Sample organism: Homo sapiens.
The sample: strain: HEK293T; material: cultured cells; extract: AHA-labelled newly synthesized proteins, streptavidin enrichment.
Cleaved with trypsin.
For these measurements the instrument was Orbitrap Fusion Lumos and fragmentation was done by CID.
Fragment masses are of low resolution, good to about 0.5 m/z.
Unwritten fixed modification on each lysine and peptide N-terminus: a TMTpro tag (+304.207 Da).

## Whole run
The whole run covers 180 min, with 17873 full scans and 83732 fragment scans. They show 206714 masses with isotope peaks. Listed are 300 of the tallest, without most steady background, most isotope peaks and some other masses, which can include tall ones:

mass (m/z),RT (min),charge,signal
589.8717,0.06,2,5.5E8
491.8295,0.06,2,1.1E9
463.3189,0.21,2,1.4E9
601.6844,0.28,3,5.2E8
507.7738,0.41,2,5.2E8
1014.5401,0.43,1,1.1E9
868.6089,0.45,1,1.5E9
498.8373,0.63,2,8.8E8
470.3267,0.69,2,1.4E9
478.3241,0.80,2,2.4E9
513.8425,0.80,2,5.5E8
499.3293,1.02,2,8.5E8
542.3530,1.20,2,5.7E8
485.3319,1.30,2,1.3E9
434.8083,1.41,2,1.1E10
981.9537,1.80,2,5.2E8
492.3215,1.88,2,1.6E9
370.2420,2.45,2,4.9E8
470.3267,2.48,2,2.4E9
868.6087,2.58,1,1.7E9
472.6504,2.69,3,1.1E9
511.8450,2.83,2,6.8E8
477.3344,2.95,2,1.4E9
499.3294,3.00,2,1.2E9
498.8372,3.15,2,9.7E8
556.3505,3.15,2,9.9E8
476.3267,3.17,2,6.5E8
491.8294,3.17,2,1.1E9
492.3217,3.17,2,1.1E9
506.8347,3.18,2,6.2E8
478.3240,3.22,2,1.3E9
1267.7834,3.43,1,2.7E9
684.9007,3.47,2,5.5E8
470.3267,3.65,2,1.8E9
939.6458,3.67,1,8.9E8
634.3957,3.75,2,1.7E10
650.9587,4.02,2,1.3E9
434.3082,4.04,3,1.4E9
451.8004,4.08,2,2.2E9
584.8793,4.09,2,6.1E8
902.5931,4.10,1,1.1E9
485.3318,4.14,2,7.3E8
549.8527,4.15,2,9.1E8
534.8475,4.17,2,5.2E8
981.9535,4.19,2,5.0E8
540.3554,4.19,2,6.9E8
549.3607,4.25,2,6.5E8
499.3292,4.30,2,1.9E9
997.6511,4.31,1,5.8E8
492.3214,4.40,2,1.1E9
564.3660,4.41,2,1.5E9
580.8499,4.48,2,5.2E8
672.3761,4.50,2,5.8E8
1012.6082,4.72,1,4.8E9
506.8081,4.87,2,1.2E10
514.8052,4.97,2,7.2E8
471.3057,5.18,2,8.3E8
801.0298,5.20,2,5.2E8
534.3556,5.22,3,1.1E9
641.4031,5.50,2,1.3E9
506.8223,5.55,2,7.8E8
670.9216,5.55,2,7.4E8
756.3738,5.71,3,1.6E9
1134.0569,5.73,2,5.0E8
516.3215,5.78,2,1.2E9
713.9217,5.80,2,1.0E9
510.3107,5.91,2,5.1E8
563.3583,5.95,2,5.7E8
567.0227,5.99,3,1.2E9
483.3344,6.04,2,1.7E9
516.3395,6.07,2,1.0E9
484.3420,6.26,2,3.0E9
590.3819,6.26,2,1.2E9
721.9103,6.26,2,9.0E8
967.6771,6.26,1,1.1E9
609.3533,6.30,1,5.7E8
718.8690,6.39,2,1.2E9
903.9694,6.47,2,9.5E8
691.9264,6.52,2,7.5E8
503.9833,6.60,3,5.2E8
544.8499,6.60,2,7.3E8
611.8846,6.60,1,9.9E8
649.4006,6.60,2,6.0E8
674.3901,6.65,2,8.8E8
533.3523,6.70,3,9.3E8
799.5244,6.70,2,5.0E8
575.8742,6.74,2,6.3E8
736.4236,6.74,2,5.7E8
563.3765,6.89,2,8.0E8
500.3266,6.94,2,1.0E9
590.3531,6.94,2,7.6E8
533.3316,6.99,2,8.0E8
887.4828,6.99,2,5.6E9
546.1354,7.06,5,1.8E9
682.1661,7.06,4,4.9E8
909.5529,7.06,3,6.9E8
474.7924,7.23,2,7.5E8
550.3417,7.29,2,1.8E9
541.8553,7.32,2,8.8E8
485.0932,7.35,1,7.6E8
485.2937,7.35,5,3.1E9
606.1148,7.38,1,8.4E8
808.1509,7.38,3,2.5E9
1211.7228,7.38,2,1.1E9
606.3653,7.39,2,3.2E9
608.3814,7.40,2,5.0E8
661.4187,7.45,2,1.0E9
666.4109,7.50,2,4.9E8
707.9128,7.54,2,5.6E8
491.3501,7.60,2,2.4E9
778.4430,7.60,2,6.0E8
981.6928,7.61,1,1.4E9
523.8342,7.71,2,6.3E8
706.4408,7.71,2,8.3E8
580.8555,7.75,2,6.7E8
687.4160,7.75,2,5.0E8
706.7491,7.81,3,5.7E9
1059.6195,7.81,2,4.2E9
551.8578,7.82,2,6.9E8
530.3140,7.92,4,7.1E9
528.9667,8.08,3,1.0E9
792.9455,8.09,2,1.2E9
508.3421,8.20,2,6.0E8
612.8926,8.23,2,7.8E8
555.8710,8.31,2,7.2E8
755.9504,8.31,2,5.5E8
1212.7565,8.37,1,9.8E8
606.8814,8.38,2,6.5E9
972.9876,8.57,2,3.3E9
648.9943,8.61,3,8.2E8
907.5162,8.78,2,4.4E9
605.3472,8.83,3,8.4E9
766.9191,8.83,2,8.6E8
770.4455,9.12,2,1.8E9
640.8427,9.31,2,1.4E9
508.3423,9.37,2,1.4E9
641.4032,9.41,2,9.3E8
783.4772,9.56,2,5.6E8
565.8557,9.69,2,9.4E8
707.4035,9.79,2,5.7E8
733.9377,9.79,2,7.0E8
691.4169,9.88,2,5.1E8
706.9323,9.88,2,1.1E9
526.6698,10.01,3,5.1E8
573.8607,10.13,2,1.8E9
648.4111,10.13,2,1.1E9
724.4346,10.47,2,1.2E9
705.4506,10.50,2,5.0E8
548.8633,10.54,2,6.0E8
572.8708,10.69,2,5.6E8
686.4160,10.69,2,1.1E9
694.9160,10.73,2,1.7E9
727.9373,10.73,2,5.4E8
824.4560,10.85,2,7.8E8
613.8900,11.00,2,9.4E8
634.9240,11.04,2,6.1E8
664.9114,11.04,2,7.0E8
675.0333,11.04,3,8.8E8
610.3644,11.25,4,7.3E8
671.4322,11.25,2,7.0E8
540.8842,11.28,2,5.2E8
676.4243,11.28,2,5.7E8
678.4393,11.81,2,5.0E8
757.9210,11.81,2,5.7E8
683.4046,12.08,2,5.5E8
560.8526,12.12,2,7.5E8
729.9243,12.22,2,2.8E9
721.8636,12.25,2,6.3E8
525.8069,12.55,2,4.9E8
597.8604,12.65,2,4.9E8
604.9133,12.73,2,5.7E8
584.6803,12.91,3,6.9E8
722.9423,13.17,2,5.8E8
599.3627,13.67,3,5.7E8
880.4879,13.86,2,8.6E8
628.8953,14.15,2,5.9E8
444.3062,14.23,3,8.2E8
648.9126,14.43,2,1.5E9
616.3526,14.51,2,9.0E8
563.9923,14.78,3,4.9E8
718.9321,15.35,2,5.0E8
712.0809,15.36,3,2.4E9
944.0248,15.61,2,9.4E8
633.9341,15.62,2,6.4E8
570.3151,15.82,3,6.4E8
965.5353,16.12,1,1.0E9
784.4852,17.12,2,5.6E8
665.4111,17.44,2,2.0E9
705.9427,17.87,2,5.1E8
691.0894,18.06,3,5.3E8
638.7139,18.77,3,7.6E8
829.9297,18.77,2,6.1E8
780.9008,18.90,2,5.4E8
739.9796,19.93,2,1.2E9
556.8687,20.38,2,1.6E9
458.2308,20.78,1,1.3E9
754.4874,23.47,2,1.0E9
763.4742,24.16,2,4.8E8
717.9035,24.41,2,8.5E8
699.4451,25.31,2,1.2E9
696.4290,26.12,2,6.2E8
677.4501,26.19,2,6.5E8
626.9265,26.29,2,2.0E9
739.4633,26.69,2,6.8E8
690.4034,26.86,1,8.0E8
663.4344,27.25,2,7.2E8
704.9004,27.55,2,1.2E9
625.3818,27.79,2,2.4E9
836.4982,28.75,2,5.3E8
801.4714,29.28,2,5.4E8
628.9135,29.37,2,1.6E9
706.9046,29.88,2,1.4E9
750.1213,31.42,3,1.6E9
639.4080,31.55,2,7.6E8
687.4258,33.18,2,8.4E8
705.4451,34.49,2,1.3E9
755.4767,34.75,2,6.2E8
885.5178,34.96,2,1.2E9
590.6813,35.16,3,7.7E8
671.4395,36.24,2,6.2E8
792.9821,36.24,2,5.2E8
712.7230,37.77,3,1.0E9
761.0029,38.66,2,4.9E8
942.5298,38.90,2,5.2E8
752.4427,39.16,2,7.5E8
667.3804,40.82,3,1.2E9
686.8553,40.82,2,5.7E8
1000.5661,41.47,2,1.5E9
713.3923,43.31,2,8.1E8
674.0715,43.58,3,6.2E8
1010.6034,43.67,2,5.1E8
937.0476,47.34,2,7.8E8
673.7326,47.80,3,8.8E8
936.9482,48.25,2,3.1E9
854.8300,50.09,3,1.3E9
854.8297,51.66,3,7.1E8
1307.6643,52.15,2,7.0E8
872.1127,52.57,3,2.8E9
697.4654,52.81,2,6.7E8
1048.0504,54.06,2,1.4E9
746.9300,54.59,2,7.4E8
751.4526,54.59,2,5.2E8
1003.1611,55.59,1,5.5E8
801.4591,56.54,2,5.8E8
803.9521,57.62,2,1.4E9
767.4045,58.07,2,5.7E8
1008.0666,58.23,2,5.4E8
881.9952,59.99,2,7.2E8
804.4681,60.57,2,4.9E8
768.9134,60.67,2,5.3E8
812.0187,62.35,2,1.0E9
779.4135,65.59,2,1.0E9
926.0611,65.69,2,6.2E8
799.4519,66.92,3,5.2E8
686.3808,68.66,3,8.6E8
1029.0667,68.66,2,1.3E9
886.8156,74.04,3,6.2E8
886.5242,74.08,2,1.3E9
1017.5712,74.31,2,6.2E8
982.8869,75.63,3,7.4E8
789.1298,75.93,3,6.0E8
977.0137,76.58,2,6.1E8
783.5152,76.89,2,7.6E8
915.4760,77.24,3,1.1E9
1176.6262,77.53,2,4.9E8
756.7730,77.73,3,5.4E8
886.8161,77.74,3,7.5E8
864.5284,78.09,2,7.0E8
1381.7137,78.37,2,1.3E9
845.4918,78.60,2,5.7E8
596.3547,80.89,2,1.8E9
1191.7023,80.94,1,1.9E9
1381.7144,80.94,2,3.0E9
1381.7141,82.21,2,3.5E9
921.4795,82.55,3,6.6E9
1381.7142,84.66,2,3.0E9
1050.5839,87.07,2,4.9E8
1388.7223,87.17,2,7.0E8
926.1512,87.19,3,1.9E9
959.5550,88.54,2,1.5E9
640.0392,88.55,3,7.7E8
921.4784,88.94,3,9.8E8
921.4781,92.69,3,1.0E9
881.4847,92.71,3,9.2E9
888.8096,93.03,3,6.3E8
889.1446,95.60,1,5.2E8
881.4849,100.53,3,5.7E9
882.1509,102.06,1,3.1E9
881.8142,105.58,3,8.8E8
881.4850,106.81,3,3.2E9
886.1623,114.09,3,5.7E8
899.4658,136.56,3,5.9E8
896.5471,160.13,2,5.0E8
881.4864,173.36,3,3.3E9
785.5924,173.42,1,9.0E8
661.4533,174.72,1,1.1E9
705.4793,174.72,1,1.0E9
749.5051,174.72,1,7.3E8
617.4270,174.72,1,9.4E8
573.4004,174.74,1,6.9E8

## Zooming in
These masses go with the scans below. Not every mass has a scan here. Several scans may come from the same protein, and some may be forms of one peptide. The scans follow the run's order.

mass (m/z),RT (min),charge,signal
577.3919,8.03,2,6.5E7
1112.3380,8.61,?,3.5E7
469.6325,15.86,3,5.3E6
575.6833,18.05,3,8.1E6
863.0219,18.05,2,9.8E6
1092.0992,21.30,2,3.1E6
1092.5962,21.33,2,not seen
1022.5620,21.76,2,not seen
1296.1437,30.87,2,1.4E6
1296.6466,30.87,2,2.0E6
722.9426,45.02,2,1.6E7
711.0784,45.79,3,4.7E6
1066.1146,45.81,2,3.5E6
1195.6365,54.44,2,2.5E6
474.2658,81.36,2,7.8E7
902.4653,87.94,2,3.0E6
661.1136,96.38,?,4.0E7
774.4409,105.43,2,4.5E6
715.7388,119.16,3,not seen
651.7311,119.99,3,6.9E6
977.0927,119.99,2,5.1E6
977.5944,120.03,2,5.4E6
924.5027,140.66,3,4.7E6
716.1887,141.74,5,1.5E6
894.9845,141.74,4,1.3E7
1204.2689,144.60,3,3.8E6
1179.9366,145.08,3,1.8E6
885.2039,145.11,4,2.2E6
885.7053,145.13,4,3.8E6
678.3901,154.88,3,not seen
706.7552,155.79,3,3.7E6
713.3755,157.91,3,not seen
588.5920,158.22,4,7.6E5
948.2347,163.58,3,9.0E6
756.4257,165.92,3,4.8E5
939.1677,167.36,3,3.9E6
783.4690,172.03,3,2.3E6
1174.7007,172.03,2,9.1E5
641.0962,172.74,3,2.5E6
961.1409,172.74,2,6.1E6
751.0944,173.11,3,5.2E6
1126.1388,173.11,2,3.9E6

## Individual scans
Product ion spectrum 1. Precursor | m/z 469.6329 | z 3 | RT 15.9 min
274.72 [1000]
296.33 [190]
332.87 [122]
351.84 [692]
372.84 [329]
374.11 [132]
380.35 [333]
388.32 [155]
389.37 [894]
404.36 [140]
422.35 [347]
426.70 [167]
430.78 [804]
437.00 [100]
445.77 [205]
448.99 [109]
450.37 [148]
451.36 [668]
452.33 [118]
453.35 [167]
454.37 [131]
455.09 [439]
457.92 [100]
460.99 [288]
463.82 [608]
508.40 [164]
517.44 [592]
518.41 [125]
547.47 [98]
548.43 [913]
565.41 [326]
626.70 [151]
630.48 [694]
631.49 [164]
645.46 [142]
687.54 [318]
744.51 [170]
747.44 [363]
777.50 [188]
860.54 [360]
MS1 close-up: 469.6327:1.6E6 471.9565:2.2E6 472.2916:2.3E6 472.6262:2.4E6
Ions assigned: 451.36 -> y1+, 777.50 -> y4+, 389.37 -> y4++, 445.77 -> y5++, 517.44 -> b2+, 630.48 -> b3+, 744.51 -> b4+, 372.84 -> b4++, 422.35 -> b5++, 547.47 -> y2-NH3+, 645.46 -> y3-H2O+, 463.82 -> prec-H2O+++, 452.33 -> y1+ iso1, 518.41 -> b2+ iso1, 631.49 -> b3+ iso1
First choice: DPLNVLK (confidence 50%) / DIPGGVLK (confidence 10%)
The evidence is split between these peptides.

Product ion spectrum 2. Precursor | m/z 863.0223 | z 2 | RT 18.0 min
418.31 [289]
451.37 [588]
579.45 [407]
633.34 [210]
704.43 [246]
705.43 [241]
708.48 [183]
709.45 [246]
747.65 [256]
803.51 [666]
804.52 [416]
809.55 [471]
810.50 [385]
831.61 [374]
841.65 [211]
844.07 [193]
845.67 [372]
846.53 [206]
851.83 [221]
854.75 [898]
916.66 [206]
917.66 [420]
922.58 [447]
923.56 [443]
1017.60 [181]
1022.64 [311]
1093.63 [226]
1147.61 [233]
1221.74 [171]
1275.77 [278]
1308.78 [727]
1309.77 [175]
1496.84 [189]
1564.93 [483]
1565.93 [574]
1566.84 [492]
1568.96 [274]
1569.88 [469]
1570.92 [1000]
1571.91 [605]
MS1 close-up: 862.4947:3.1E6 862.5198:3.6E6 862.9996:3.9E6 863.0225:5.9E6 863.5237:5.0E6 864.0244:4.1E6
Ions assigned: 451.37 -> y1+, 579.45 -> y2+, 708.48 -> y3+, 809.55 -> y4+, 922.58 -> y5+, 418.31 -> b1+, 633.34 -> b3+, 704.43 -> b4+, 803.51 -> b5+, 916.66 -> b6+, 1017.60 -> b7+, 804.52 -> b5+ iso1
First choice: LSQAVLTEQK (confidence 99%)

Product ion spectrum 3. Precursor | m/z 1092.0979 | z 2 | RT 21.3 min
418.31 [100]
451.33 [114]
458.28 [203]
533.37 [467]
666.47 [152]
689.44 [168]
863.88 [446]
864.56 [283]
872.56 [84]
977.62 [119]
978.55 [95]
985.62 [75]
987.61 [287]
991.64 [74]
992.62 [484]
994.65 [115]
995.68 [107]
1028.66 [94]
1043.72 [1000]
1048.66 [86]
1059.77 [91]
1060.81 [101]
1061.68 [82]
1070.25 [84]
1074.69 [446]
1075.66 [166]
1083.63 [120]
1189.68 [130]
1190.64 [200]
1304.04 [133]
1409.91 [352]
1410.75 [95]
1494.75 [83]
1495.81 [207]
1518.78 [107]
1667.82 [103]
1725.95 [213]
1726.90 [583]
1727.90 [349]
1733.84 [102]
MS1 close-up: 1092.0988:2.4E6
Ions assigned: 451.33 -> y1+, 666.47 -> y3+, 994.65 -> y6+, 1494.75 -> y10+, 418.31 -> b1+, 689.44 -> b4+, 1074.69 -> b7+, 1189.68 -> b8+, 977.62 -> y6-NH3+, 978.55 -> y6-NH3+ iso1, 1075.66 -> b7+ iso1
First choice: LVGDFTHDQSISQK (confidence 90%)

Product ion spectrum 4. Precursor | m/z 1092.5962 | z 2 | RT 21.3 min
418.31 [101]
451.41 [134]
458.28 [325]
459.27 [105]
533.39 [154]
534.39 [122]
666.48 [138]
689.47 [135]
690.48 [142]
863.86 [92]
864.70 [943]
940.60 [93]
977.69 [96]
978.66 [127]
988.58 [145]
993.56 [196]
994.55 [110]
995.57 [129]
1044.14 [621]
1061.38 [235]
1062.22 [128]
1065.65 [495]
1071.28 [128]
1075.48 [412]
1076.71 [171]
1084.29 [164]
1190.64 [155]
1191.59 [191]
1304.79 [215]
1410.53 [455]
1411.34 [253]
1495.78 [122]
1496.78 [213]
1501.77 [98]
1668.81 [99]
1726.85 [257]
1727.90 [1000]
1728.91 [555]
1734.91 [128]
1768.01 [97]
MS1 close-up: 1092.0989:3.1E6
Ions assigned: -
First choice: no reliable match

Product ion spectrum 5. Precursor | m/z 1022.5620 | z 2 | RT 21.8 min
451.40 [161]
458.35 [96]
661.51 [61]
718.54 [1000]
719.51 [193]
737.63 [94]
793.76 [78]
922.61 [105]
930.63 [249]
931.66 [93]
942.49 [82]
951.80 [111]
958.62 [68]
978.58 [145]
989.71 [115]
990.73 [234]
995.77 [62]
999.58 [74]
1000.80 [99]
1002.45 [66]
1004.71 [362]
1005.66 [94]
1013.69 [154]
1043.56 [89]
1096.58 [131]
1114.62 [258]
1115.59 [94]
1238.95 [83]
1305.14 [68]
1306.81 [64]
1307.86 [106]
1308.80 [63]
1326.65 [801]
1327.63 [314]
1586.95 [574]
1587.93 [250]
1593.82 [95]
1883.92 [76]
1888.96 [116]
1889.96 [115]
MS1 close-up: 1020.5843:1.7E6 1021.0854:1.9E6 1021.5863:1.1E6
Ions assigned: 451.40 -> y1+, 718.54 -> y4+, 930.63 -> y6+, 942.49 -> b7+, 1043.56 -> b8+, 1114.62 -> b9+, 1326.65 -> b11+, 1593.82 -> b14+, 1096.58 -> b9-H2O+, 1013.69 -> prec-H2O++, 719.51 -> y4+ iso1, 931.66 -> y6+ iso1, 1115.59 -> b9+ iso1, 1327.63 -> b11+ iso1
First choice: ASSTGSFTAPDPGLK (confidence 90%)

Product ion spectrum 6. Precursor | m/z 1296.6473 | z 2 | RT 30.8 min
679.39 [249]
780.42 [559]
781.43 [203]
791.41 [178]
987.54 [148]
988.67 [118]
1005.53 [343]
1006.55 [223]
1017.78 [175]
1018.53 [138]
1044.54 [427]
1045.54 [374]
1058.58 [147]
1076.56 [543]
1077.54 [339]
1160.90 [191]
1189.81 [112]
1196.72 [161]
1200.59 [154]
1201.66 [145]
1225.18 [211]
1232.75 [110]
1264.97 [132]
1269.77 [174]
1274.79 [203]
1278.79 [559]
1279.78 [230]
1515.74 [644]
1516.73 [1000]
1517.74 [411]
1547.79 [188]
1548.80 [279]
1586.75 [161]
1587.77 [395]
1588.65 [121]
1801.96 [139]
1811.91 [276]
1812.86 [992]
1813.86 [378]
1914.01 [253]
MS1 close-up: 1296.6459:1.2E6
Ions assigned: 791.41 -> y9+, 1044.54 -> y12+, 1200.59 -> y14+, 1515.74 -> y17+, 1586.75 -> y18+, 1811.91 -> y20+, 679.39 -> b4+, 780.42 -> b5+, 1005.53 -> b7+, 1076.56 -> b8+, 1547.79 -> b13+, 1058.58 -> b8-H2O+, 1587.77 -> b14-NH3+, 987.54 -> y11+ or b7-H2O+, 781.43 -> b5+ iso1, 1006.55 -> b7+ iso1, 1077.54 -> b8+ iso1, 1201.66 -> y14+ iso1, 1588.65 -> b14-NH3+ iso1
First choice: TGSETPQAPMSGVGPVSGGPGGFGR via the M+1 peak (confidence 85%)

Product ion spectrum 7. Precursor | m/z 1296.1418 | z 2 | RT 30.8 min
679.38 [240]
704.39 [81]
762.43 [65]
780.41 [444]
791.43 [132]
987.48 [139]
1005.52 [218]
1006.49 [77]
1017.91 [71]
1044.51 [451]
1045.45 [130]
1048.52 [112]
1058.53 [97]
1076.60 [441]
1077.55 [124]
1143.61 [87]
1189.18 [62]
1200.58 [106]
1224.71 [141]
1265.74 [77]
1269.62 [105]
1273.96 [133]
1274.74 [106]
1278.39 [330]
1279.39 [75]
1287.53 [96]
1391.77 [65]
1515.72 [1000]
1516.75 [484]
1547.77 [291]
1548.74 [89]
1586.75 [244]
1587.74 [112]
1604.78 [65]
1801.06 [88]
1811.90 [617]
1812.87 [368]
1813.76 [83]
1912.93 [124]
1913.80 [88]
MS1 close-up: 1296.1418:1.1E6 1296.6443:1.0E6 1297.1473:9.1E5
Ions assigned: 704.39 -> y8+, 791.43 -> y9+, 1044.51 -> y12+, 1143.61 -> y13+, 1200.58 -> y14+, 1515.72 -> y17+, 1586.75 -> y18+, 1811.90 -> y20+, 1912.93 -> y21+, 679.38 -> b4+, 780.41 -> b5+, 1005.52 -> b7+, 1076.60 -> b8+, 1391.77 -> b11+, 1547.77 -> b13+, 1604.78 -> b14+, 1801.06 -> b16+, 1269.62 -> y15-H2O+, 762.43 -> b5-H2O+, 1058.53 -> b8-H2O+, 1048.52 -> a8+, 987.48 -> y11+ or b7-H2O+, 1006.49 -> b7+ iso1, 1045.45 -> y12+ iso1, 1077.55 -> b8+ iso1, 1516.75 -> y17+ iso1, 1548.74 -> b13+ iso1, 1812.87 -> y20+ iso1, 1913.80 -> y21+ iso1
First choice: TGSETPQAPMSGVGPVSGGPGGFGR (confidence 90%)

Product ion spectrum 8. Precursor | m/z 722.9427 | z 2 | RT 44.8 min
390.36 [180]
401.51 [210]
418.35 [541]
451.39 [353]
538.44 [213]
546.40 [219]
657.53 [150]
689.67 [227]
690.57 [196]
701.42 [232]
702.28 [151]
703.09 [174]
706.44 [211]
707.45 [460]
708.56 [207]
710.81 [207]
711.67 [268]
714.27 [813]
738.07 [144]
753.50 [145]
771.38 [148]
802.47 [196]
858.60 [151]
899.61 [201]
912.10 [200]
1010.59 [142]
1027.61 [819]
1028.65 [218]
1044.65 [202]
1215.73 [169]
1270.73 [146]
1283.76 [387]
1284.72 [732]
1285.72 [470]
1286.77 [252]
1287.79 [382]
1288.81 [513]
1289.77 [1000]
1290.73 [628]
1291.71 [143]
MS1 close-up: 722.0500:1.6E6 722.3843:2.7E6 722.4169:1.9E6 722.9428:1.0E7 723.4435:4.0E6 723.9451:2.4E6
Ions assigned: 401.51 -> y3+, 771.38 -> y7+, 899.61 -> y8+, 1027.61 -> y9+, 418.35 -> b1+, 546.40 -> b2+, 802.47 -> b5+, 1044.65 -> b7+, 1270.73 -> b9+, 753.50 -> y7-H2O+, 1010.59 -> y9-NH3+, 657.53 -> b3-NH3+, 390.36 -> a1+, 714.27 -> prec-H2O++, 1028.65 -> y9+ iso1
First choice: IQQGALELLR (confidence 99%)

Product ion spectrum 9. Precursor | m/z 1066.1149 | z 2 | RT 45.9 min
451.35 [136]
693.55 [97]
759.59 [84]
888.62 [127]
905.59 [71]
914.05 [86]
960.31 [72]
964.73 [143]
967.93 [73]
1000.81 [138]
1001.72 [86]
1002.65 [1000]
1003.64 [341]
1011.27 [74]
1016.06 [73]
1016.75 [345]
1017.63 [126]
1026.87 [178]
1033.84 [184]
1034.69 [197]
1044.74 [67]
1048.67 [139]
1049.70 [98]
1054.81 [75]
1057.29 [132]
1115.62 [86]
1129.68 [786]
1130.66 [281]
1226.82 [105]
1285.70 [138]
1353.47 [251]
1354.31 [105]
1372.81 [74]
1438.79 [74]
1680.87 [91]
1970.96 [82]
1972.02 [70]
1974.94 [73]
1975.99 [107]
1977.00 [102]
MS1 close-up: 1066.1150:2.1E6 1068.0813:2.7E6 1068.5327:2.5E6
Ions assigned: 451.35 -> y1+, 693.55 -> y3+, 905.59 -> y5+, 1002.65 -> y6+, 1115.62 -> y7+, 1372.81 -> y9+, 759.59 -> b4+, 888.62 -> b5+, 1016.75 -> b6+, 1129.68 -> b7+, 1226.82 -> b8+, 1438.79 -> b10+, 1680.87 -> b12+, 1057.29 -> prec-H2O++, 1003.64 -> y6+ iso1, 1017.63 -> b6+ iso1, 1130.66 -> b7+ iso1
First choice: LQNVEQLPPDEIK (confidence 99%)

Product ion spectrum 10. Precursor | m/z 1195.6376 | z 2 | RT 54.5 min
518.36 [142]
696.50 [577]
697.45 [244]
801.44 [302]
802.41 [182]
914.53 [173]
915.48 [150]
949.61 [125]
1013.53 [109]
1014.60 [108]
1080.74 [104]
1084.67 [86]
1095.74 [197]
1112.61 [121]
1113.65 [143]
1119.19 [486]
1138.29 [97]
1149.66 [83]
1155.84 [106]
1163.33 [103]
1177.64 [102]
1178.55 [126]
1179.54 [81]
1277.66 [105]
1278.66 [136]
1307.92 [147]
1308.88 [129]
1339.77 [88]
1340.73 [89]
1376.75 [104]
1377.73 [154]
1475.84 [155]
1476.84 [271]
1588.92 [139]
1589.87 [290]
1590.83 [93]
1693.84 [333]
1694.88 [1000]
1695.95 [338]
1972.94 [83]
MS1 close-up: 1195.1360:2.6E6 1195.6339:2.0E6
Ions assigned: 518.36 -> y4+, 801.44 -> y7+, 914.53 -> y8+, 1013.53 -> y9+, 1112.61 -> y10+, 1339.77 -> y13+, 1693.84 -> y16+, 696.50 -> b3+, 1178.55 -> b8+, 1277.66 -> b9+, 1376.75 -> b10+, 1475.84 -> b11+, 1588.92 -> b12+, 697.45 -> b3+ iso1, 802.41 -> y7+ iso1, 1179.54 -> b8+ iso1, 1340.73 -> y13+ iso1
First choice: IYDPQEGAVVVLPADSQQR via the M+1 peak (confidence 75%) / IYDPQ[Deamidated]EGAVVVLPADSQQR (confidence 10%)
A deamidated peptide is hard to tell from a heavier isotope of the unmodified one.

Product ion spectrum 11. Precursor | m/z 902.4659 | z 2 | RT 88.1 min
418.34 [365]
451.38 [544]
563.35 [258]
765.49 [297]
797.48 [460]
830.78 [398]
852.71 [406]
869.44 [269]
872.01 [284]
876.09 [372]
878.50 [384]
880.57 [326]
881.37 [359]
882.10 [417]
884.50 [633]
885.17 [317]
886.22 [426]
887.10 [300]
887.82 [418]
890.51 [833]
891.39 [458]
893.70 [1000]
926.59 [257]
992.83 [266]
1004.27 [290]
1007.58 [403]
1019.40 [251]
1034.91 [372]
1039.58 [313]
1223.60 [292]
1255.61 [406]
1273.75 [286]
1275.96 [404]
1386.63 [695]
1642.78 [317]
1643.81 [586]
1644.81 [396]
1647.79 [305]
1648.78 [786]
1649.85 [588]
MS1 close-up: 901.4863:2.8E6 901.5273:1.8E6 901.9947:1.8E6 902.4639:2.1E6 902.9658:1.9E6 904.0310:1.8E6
Ions assigned: 563.35 -> y5+, 797.48 -> y7+, 926.59 -> y8+, 1039.58 -> y9+, 1255.61 -> y11+, 1386.63 -> y12+, 418.34 -> b1+, 765.49 -> b4+, 878.50 -> b5+, 1007.58 -> b6+, 1223.60 -> b8-H2O+, 893.70 -> prec-H2O++
First choice: LMSELESFPGSFR (confidence 99%)

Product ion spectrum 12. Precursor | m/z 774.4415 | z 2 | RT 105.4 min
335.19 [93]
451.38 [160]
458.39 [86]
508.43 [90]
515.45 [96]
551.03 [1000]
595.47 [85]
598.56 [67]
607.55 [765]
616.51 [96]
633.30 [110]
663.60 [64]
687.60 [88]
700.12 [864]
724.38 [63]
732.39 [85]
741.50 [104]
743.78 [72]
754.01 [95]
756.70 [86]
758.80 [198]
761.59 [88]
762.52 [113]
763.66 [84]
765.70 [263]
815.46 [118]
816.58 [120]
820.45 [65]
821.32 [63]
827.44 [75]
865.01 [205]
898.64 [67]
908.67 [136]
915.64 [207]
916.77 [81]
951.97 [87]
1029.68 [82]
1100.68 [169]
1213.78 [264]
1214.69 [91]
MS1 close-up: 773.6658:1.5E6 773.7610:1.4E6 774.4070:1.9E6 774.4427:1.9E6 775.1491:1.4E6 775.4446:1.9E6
Ions assigned: 335.19 -> y3+, 633.30 -> y6+, 732.39 -> y7+, 616.51 -> b3+, 687.60 -> b4+, 816.58 -> b5+, 915.64 -> b6+, 1029.68 -> b7+, 1100.68 -> b8+, 1213.78 -> b9+, 598.56 -> b3-H2O+, 898.64 -> b6-NH3+, 765.70 -> prec-H2O++, 916.77 -> b6+ iso1, 1214.69 -> b9+ iso1
First choice: VLVAEVNALQGM (confidence 99%)

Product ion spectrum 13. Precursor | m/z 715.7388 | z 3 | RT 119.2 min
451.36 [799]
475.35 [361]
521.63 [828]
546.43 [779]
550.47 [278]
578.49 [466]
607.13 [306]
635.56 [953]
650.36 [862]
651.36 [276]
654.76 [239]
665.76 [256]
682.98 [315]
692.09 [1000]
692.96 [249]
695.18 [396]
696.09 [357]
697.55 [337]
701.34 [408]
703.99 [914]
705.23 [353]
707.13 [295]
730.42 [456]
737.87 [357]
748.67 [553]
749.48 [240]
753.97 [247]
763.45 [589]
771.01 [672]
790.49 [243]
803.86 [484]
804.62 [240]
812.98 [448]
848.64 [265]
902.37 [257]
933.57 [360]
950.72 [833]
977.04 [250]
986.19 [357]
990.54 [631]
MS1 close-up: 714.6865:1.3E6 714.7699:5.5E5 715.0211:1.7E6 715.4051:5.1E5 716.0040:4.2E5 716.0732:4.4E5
Ions assigned: 650.36 -> y5+, 763.45 -> y6+, 933.57 -> y8+, 990.54 -> y9+, 475.35 -> b2+, 546.43 -> b3+, 730.42 -> b5+, 578.49 -> b10++, 607.13 -> b11++, 635.56 -> b12++, 692.09 -> b13++, 748.67 -> b14++, 812.98 -> b15++, 950.72 -> b17++, 986.19 -> b18++, 977.04 -> b18-H2O++, 651.36 -> y5+ iso1
First choice: AVAPSPSGAIGGLLEQFAR (confidence 90%)

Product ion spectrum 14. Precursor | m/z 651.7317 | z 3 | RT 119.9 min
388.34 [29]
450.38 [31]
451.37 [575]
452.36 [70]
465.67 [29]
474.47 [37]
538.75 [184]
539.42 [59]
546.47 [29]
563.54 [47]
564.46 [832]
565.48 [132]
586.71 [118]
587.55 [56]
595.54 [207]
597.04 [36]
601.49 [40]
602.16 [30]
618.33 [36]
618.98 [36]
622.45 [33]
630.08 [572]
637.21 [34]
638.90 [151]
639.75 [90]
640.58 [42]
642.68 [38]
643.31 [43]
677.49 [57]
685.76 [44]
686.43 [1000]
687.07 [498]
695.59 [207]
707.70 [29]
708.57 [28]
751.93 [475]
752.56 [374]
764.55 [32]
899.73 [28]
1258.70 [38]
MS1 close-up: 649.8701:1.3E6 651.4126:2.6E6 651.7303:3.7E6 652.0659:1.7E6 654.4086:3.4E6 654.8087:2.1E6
Ions assigned: 451.37 -> y1+, 564.46 -> y2+, 677.49 -> y3+, 764.55 -> y4+, 474.47 -> b6++, 538.75 -> b7++, 595.54 -> b8++, 638.90 -> b9++, 695.59 -> b10++, 751.93 -> b11++, 546.47 -> y2-H2O+, 586.71 -> b8-H2O++, 1258.70 -> b9-H2O+, 630.08 -> b9-H2O++, 686.43 -> b10-H2O++, 452.36 -> y1+ iso1, 565.48 -> y2+ iso1
First choice: SIAEELELSILK (confidence 90%)

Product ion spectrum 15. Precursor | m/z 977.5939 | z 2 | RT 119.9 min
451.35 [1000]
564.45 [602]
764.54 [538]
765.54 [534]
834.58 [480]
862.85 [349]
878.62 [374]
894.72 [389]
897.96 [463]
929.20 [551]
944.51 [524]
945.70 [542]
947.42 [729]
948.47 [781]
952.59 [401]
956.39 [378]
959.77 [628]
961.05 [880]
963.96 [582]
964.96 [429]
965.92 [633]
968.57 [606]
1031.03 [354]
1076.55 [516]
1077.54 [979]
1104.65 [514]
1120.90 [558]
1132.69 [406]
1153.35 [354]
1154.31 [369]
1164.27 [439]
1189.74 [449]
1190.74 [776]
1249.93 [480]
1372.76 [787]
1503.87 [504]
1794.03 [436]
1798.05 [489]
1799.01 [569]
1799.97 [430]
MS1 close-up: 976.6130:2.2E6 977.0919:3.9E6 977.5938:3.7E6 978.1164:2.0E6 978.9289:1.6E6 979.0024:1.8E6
Ions assigned: 451.35 -> y1+, 564.45 -> y2+, 764.54 -> y4+, 834.58 -> b5+, 947.42 -> b6+, 1076.55 -> b7+, 1189.74 -> b8+
First choice: SIAEELELSILK via the M+1 peak (confidence 99%)

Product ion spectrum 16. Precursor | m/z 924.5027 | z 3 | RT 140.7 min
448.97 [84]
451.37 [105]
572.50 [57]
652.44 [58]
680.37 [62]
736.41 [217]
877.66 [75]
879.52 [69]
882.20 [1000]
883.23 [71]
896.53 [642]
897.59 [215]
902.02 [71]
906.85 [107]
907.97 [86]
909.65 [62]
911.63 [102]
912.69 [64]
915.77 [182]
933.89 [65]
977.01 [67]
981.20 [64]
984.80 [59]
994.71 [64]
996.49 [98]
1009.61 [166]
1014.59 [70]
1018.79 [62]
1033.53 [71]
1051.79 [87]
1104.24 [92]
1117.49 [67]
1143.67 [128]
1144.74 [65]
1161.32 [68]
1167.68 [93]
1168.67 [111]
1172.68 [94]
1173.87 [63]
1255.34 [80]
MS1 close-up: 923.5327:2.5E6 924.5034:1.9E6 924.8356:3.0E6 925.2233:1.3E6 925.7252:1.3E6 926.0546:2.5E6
Ions assigned: 451.37 -> y1+, 652.44 -> y3+, 896.53 -> y5+, 448.97 -> y5++, 1009.61 -> y6+, 1172.68 -> y7+, 1018.79 -> y14++, 736.41 -> b4+, 996.49 -> b6+, 1143.67 -> b7+, 882.20 -> b12++, 1104.24 -> b16++, 1161.32 -> b17++, 1051.79 -> b15-H2O++, 897.59 -> y5+ iso1, 1144.74 -> b7+ iso1, 1173.87 -> y7+ iso1
First choice: TSQDFLFSQLQYLPFSNK (confidence 99%)

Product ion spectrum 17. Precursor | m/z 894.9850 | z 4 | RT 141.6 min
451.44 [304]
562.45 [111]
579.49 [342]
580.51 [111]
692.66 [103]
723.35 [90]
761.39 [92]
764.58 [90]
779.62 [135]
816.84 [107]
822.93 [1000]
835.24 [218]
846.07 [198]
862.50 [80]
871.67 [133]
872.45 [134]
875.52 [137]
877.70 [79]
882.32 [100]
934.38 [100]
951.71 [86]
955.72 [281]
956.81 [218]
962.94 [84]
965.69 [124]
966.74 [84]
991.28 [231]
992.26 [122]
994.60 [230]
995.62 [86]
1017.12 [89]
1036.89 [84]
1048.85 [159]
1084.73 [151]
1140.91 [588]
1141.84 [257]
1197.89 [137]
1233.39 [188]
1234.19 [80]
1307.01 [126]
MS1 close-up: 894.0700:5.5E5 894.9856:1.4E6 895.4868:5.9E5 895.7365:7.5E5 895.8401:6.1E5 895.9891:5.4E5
Ions assigned: 451.44 -> y1+, 579.49 -> y2+, 692.66 -> y3+, 779.62 -> y4+, 965.69 -> y6+, 562.45 -> b3+, 835.24 -> b13++, 991.28 -> b16++, 1048.85 -> b17++, 1140.91 -> b19++, 1233.39 -> b21++, 1307.01 -> b22++, 1197.89 -> b9+ or b20++, 580.51 -> y2+ iso1, 966.74 -> y6+ iso1
First choice: SGLAIVSQHDLDQLQADAINAFGESLQK (confidence 99%)

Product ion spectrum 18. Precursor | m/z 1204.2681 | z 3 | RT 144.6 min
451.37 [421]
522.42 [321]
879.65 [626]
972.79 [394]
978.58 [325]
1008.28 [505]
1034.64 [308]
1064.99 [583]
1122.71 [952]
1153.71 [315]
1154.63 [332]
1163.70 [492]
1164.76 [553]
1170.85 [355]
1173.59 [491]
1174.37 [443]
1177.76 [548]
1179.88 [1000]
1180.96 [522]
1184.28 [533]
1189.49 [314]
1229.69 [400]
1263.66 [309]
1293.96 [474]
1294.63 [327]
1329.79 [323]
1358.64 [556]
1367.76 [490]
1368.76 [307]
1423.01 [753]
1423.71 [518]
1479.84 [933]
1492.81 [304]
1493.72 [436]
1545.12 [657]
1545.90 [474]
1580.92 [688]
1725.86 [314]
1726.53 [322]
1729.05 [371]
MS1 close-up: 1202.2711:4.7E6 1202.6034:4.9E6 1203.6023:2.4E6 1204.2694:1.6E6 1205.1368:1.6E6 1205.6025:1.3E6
Ions assigned: 451.37 -> y1+, 522.42 -> y2+, 1153.71 -> y7+, 1367.76 -> y9+, 1034.64 -> b6+, 1163.70 -> b7+, 1492.81 -> b10+, 1064.99 -> b15++, 1122.71 -> b16++, 1229.69 -> b18++, 1293.96 -> b19++, 1358.64 -> b20++, 1423.01 -> b21++, 1479.84 -> b22++, 1545.12 -> b23++, 1580.92 -> b24++, 1368.76 -> y9+ iso1
First choice: TEWEALELTDHQ[Deamidated]WALDDVEEELMAK (confidence 85%)

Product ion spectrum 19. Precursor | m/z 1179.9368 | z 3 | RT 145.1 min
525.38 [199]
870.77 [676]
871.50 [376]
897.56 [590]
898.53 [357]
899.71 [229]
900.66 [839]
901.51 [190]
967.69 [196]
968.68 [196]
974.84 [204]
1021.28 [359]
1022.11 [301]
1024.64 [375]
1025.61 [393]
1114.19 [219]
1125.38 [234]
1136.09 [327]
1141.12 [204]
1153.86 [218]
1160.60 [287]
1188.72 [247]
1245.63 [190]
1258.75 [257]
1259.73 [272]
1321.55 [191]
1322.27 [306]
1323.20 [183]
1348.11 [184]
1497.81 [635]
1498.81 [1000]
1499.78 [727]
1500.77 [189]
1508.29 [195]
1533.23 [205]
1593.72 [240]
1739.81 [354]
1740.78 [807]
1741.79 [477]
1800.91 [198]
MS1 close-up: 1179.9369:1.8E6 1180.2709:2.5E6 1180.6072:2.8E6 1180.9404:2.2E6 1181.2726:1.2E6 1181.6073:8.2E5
Ions assigned: 967.69 -> y11+, 1024.64 -> y12+, 1258.75 -> y14+, 1497.81 -> y17+, 1321.55 -> y27++, 525.38 -> b2+, 897.56 -> b6+, 1739.81 -> b13+, 1021.28 -> b16++, 898.53 -> b6+ iso1
First choice: GYPGFAPSYGYQFPGFPAAAYGPVAAAAVAAAR (confidence 90%)

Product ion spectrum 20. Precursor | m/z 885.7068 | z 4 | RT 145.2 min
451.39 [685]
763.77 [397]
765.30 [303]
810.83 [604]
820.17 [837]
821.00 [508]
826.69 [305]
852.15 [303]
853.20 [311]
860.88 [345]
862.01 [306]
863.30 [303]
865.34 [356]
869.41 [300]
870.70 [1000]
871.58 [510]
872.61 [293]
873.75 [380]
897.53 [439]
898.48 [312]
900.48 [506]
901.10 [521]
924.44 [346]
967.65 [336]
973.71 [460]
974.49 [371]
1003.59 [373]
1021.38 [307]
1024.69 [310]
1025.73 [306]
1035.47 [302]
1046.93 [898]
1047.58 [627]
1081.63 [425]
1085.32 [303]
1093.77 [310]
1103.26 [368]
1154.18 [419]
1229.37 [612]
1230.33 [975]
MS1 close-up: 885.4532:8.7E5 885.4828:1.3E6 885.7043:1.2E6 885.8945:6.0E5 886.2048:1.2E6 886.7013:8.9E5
Ions assigned: 870.70 -> y10+, 967.65 -> y11+, 1024.69 -> y12+, 900.48 -> y20++, 973.71 -> y21++, 1229.37 -> y25++, 826.69 -> b5+, 897.53 -> b6+, 1081.63 -> b8+, 1021.38 -> b16++, 869.41 -> a6+, 871.58 -> y10+ iso1, 898.48 -> b6+ iso1
First choice: GYPGFAPSYGYQFPGFPAAAYGPVAAAAVAAAR via the M+2 peak (confidence 85%)

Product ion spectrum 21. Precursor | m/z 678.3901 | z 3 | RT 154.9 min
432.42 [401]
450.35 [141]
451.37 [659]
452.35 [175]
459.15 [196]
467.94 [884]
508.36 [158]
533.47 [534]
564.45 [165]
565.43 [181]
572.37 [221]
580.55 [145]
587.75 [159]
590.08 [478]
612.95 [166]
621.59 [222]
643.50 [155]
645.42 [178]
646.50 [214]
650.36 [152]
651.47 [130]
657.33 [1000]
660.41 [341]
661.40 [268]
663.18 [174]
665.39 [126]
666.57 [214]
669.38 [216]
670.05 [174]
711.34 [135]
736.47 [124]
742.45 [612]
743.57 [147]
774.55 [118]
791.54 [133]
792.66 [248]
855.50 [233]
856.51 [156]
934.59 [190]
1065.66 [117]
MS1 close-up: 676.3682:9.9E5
Ions assigned: 459.15 -> y3+, 572.37 -> y4+, 742.45 -> y6+, 855.50 -> y7+, 621.59 -> y11++, 792.66 -> b5+, 432.42 -> b6++, 934.59 -> b7+, 467.94 -> b7++, 1065.66 -> b8+, 533.47 -> b8++, 590.08 -> b9++, 646.50 -> b10++, 774.55 -> b5-H2O+, 564.45 -> a3+, 743.57 -> y6+ iso1
First choice: LSSSLAAMLIGILHM[Oxidation]R (confidence 99%)

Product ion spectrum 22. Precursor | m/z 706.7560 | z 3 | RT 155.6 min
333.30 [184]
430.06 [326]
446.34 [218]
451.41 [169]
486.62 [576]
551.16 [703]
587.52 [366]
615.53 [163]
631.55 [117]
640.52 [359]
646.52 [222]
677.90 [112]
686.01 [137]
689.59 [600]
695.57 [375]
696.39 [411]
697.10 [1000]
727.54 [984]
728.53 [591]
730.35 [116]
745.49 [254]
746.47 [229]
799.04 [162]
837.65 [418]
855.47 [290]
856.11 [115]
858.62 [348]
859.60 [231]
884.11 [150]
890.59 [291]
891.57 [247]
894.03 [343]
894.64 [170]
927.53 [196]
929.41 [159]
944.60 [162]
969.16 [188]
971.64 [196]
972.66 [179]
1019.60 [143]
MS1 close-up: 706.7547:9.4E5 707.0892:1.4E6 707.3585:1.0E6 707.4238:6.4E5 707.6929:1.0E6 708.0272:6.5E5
Ions assigned: 333.30 -> y3+, 446.34 -> y4+, 727.54 -> y7+, 890.59 -> y8+, 745.49 -> b4+, 858.62 -> b5+, 971.64 -> b6+, 696.39 -> b9++, 894.03 -> b13++, 728.53 -> y7+ iso1, 859.60 -> b5+ iso1
First choice: VLDILLEQYPALITGR (confidence 90%)

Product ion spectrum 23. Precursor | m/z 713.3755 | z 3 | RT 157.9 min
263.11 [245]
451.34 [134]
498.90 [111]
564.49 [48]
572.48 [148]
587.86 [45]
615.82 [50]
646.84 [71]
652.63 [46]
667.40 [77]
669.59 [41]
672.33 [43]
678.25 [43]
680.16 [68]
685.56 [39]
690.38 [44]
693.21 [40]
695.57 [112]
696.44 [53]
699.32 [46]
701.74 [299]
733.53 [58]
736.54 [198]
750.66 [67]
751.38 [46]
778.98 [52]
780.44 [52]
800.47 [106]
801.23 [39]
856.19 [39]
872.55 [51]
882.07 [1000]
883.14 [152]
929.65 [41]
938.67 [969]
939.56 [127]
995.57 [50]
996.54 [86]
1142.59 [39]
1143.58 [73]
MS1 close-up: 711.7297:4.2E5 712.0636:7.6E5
Against scan 16, this peptide measures about 633.38 Da lighter. Shared peaks include that scan's b6+, b7+ and b12++. Shifted by that mass: that scan's y5+ to 263.11 (y2+ here).
Ions assigned: 263.11 -> y2+, 667.40 -> y5+, 780.44 -> y6+, 995.57 -> y8+, 1142.59 -> y9+, 996.54 -> b6+, 498.90 -> b6++, 1143.58 -> b7+, 572.48 -> b7++, 615.82 -> b8++, 736.54 -> b10++, 800.47 -> b11++, 882.07 -> b12++, 938.67 -> b13++, 929.65 -> b13-H2O++
First choice: TSQDFLFSQLQYLPF (confidence 90%)

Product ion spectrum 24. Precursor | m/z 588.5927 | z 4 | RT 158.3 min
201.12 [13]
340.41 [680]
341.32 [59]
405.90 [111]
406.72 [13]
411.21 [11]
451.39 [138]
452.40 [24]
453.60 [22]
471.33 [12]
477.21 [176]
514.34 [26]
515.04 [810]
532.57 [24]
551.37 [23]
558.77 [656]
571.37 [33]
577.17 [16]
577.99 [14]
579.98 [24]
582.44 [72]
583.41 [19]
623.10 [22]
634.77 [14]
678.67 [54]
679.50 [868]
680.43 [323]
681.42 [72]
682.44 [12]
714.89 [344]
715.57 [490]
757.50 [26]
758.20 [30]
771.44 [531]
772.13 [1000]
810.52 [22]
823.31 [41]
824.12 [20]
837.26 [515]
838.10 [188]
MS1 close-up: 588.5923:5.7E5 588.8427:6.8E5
Ions assigned: 451.39 -> y1+, 582.44 -> y2+, 679.50 -> y3+, 340.41 -> y3++, 810.52 -> y4+, 405.90 -> y4++, 623.10 -> b8++, 714.89 -> b10++, 771.44 -> b11++, 837.26 -> b12++, 452.40 -> y1+ iso1, 583.41 -> y2+ iso1, 680.43 -> y3+ iso1
First choice: VHNLITDFLALMPMK (confidence 90%)

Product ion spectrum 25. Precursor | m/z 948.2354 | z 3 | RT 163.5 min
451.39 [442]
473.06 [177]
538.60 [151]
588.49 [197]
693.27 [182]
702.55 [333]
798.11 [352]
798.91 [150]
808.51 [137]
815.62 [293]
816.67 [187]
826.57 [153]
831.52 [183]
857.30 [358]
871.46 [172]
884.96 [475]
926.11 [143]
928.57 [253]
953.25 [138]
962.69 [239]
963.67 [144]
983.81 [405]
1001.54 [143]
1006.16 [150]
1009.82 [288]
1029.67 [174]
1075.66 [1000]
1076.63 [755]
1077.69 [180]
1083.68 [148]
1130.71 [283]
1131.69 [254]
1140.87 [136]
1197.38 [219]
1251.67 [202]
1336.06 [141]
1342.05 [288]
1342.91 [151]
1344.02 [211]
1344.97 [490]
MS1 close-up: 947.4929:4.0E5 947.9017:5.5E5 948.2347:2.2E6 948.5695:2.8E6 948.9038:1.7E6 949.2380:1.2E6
Ions assigned: 451.39 -> y1+, 588.49 -> y2+, 702.55 -> y3+, 815.62 -> y4+, 928.57 -> y5+, 1029.67 -> y6+, 1130.71 -> y7+, 884.96 -> y13++, 962.69 -> b6+, 1075.66 -> b7+, 538.60 -> b7++, 857.30 -> b13++, 831.52 -> b5-H2O+, 816.67 -> y4+ iso1, 963.67 -> b6+ iso1, 1076.63 -> b7+ iso1, 1131.69 -> y7+ iso1
First choice: SVEQTLLPLVSQITTLINHK (confidence 90%)

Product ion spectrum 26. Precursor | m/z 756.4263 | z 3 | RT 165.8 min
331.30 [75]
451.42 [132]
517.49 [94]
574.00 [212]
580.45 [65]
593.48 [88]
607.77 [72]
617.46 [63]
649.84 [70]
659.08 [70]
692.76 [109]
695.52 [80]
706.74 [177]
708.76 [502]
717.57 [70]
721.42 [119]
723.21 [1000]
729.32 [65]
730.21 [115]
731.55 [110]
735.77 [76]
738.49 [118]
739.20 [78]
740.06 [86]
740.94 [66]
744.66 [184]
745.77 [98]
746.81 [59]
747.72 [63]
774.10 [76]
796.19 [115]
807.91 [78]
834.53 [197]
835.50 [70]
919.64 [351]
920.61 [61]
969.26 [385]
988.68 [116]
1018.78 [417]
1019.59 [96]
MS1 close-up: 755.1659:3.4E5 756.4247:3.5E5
Ions assigned: 331.30 -> y3+, 593.48 -> y5+, 721.42 -> y6+, 834.53 -> y7+, 574.00 -> b7++, 617.46 -> b8++, 717.57 -> b10++, 774.10 -> b11++, 919.64 -> b13++, 969.26 -> b14++, 1018.78 -> b15++, 659.08 -> b9-H2O++, 708.76 -> b10-H2O++, 835.50 -> y7+ iso1
First choice: PLLM[Oxidation]EEISTVLQYVVGR (confidence 90%)

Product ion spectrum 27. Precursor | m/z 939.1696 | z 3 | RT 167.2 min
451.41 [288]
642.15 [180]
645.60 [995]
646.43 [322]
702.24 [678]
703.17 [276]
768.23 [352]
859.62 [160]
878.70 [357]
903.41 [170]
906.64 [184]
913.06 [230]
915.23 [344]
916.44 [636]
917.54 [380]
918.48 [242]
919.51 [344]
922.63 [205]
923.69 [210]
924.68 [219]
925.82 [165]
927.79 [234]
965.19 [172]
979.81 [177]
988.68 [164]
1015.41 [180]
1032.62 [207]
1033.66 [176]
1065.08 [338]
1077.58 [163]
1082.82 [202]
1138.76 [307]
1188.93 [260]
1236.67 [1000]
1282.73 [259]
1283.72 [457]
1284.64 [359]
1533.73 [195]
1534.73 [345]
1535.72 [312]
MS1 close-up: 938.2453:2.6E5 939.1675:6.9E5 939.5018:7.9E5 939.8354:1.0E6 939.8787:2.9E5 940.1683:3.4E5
Ions assigned: 859.62 -> y8+, 916.44 -> y9+, 1282.73 -> y13+, 642.15 -> y13++, 927.79 -> y18++, 1032.62 -> b7+, 1533.73 -> b11+, 915.23 -> b14++, 917.54 -> y9+ iso1
First choice: ILDDEAAQELMPVVAGAVFTLTAH (confidence 85%)

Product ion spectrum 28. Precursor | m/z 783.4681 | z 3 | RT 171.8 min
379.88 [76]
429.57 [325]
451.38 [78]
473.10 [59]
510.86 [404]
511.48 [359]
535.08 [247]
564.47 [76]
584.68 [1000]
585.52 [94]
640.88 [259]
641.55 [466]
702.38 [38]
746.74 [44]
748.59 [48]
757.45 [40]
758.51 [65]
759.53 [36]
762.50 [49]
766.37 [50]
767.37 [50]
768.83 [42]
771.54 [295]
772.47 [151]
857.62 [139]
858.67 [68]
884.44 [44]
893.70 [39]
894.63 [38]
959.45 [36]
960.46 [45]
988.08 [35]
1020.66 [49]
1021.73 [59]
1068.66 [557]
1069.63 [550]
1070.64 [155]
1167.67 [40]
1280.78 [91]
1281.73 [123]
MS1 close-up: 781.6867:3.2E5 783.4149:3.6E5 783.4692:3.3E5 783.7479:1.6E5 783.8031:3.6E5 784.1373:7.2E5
Ions assigned: 771.54 -> y7+, 884.44 -> y8+, 1068.66 -> y10+, 535.08 -> y10++, 746.74 -> y13++, 758.51 -> b4+, 857.62 -> b5+, 429.57 -> b5++, 1020.66 -> b6+, 510.86 -> b6++, 1167.67 -> b7+, 584.68 -> b7++, 1280.78 -> b8+, 640.88 -> b8++, 759.53 -> b4+ iso1, 772.47 -> y7+ iso1, 858.67 -> b5+ iso1
First choice: LVQLVYFLPSLPADLLSR (confidence 90%)

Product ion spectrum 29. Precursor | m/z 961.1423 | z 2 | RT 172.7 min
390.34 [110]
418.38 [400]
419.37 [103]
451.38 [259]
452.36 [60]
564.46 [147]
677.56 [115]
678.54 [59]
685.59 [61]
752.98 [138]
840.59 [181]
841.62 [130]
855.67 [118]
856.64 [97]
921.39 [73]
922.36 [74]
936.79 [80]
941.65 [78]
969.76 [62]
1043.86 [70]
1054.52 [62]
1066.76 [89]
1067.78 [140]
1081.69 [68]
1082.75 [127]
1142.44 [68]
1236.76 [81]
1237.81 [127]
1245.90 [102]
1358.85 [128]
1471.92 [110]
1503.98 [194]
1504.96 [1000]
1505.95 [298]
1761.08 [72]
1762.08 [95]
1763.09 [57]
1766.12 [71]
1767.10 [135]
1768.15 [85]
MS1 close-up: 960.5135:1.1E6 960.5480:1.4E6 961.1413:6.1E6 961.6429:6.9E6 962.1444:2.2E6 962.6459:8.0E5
Ions assigned: 451.38 -> y1+, 564.46 -> y2+, 677.56 -> y3+, 840.59 -> y4+, 1066.76 -> y6+, 1236.76 -> y8+, 1503.98 -> y11+, 752.98 -> y11++, 418.38 -> b1+, 685.59 -> b4+, 855.67 -> b6+, 1081.69 -> b8+, 390.34 -> a1+, 419.37 -> b1+ iso1, 452.36 -> y1+ iso1, 678.54 -> y3+ iso1
First choice: LPGLGIIIYLLK (confidence 99%)

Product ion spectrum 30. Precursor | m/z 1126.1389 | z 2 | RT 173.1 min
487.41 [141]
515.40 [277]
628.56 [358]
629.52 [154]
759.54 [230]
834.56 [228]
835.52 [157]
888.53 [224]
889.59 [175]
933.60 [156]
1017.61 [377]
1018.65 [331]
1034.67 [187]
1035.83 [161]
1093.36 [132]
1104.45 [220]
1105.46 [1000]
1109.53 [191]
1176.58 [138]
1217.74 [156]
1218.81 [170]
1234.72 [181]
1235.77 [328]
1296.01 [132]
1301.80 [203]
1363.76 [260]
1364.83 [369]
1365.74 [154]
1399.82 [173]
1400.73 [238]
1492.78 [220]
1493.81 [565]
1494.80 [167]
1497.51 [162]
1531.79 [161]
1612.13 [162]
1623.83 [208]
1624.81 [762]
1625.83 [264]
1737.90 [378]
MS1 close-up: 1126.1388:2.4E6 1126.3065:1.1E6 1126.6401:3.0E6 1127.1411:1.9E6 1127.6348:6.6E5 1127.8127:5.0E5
Ions assigned: 834.56 -> y7+, 933.60 -> y8+, 1034.67 -> y9+, 1234.72 -> y11+, 1363.76 -> y12+, 1492.78 -> y13+, 1623.83 -> y14+, 515.40 -> b2+, 628.56 -> b3+, 759.54 -> b4+, 888.53 -> b5+, 1017.61 -> b6+, 1217.74 -> b8+, 1399.82 -> b10-H2O+, 487.41 -> a2+, 629.52 -> b3+ iso1, 835.52 -> y7+ iso1
First choice: PLLMEEISTVLQYVVGR (confidence 99%)

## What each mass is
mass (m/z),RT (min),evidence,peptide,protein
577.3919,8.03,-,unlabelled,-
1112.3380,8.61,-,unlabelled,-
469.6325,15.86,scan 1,DPLNVLK (only a guess),-
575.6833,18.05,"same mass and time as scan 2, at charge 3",LSQAVLTEQK,NUP205
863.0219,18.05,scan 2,LSQAVLTEQK,NUP205
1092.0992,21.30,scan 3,LVGDFTHDQSISQK,NUP205
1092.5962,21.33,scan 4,unlabelled,-
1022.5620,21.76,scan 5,ASSTGSFTAPDPGLK,SUGP1
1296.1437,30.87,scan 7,TGSETPQAPMSGVGPVSGGPGGFGR,PSPC1
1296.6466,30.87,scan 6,TGSETPQAPMSGVGPVSGGPGGFGR via the M+1 peak,PSPC1
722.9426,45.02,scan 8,IQQGALELLR,NUP205
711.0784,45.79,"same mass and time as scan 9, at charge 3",LQNVEQLPPDEIK,NUP205
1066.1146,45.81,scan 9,LQNVEQLPPDEIK,NUP205
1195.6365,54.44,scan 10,IYDPQEGAVVVLPADSQQR via the M+1 peak (uncertain),TEX10
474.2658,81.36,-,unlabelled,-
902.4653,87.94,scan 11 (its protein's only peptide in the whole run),LMSELESFPGSFR,CDCA7 (rests on one peptide)
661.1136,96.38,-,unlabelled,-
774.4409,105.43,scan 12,VLVAEVNALQGM,NUP205
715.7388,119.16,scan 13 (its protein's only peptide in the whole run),AVAPSPSGAIGGLLEQFAR,MTMR14 (rests on one peptide)
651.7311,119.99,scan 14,SIAEELELSILK,CTNNAL1
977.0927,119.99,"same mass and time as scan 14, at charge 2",SIAEELELSILK,CTNNAL1
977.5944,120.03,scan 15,SIAEELELSILK via the M+1 peak,CTNNAL1
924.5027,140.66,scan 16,TSQDFLFSQLQYLPFSNK,NUP205
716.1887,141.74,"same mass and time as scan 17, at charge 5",SGLAIVSQHDLDQLQADAINAFGESLQK,NUP205
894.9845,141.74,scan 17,SGLAIVSQHDLDQLQADAINAFGESLQK,NUP205
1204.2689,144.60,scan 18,TEWEALELTDHQ[Deamidated]WALDDVEEELMAK,EMC3
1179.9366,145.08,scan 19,GYPGFAPSYGYQFPGFPAAAYGPVAAAAVAAAR,MSI2
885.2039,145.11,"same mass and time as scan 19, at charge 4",GYPGFAPSYGYQFPGFPAAAYGPVAAAAVAAAR,MSI2
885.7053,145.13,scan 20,GYPGFAPSYGYQFPGFPAAAYGPVAAAAVAAAR via the M+2 peak,MSI2
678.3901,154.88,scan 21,LSSSLAAMLIGILHM[Oxidation]R,TEX10
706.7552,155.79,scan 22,VLDILLEQYPALITGR,TEX10
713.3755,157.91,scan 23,TSQDFLFSQLQYLPF,NUP205
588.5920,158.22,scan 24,VHNLITDFLALMPMK,NUP205
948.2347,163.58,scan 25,SVEQTLLPLVSQITTLINHK,CTNNAL1
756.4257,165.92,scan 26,PLLM[Oxidation]EEISTVLQYVVGR,NUP205
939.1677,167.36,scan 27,ILDDEAAQELMPVVAGAVFTLTAH,NUP205
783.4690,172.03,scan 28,LVQLVYFLPSLPADLLSR,TEX10
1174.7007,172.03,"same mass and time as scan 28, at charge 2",LVQLVYFLPSLPADLLSR,TEX10
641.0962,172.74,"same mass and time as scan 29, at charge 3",LPGLGIIIYLLK,NUP205
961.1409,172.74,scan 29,LPGLGIIIYLLK,NUP205
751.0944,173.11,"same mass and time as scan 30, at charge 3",PLLMEEISTVLQYVVGR,NUP205
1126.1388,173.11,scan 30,PLLMEEISTVLQYVVGR,NUP205

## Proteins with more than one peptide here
- Scans 2, 3, 8, 9, 12, 16, 17, 23, 24, 26, 27, 29 and 30: 12 peptides of Nuclear pore complex protein Nup205 (NUP205, Q92621). These scans cover residues 392-406, 933-946, 1086-1103, 1235-1246, 1253-1269, 1322-1355, 1566-1575, 1809-1820, 1840-1852 and 1950-1977 of its 2012 residues.
- Scans 10, 21, 22 and 28: 4 peptides of Testis-expressed protein 10 (TEX10, Q9NXF1). These scans cover residues 163-178, 599-635 and 645-660 of its 929 residues.
- Scans 14, 15 and 25: 2 peptides of Alpha-catulin (CTNNAL1, Q9UBT7). These scans cover residues 36-55 and 374-385 of its 734 residues.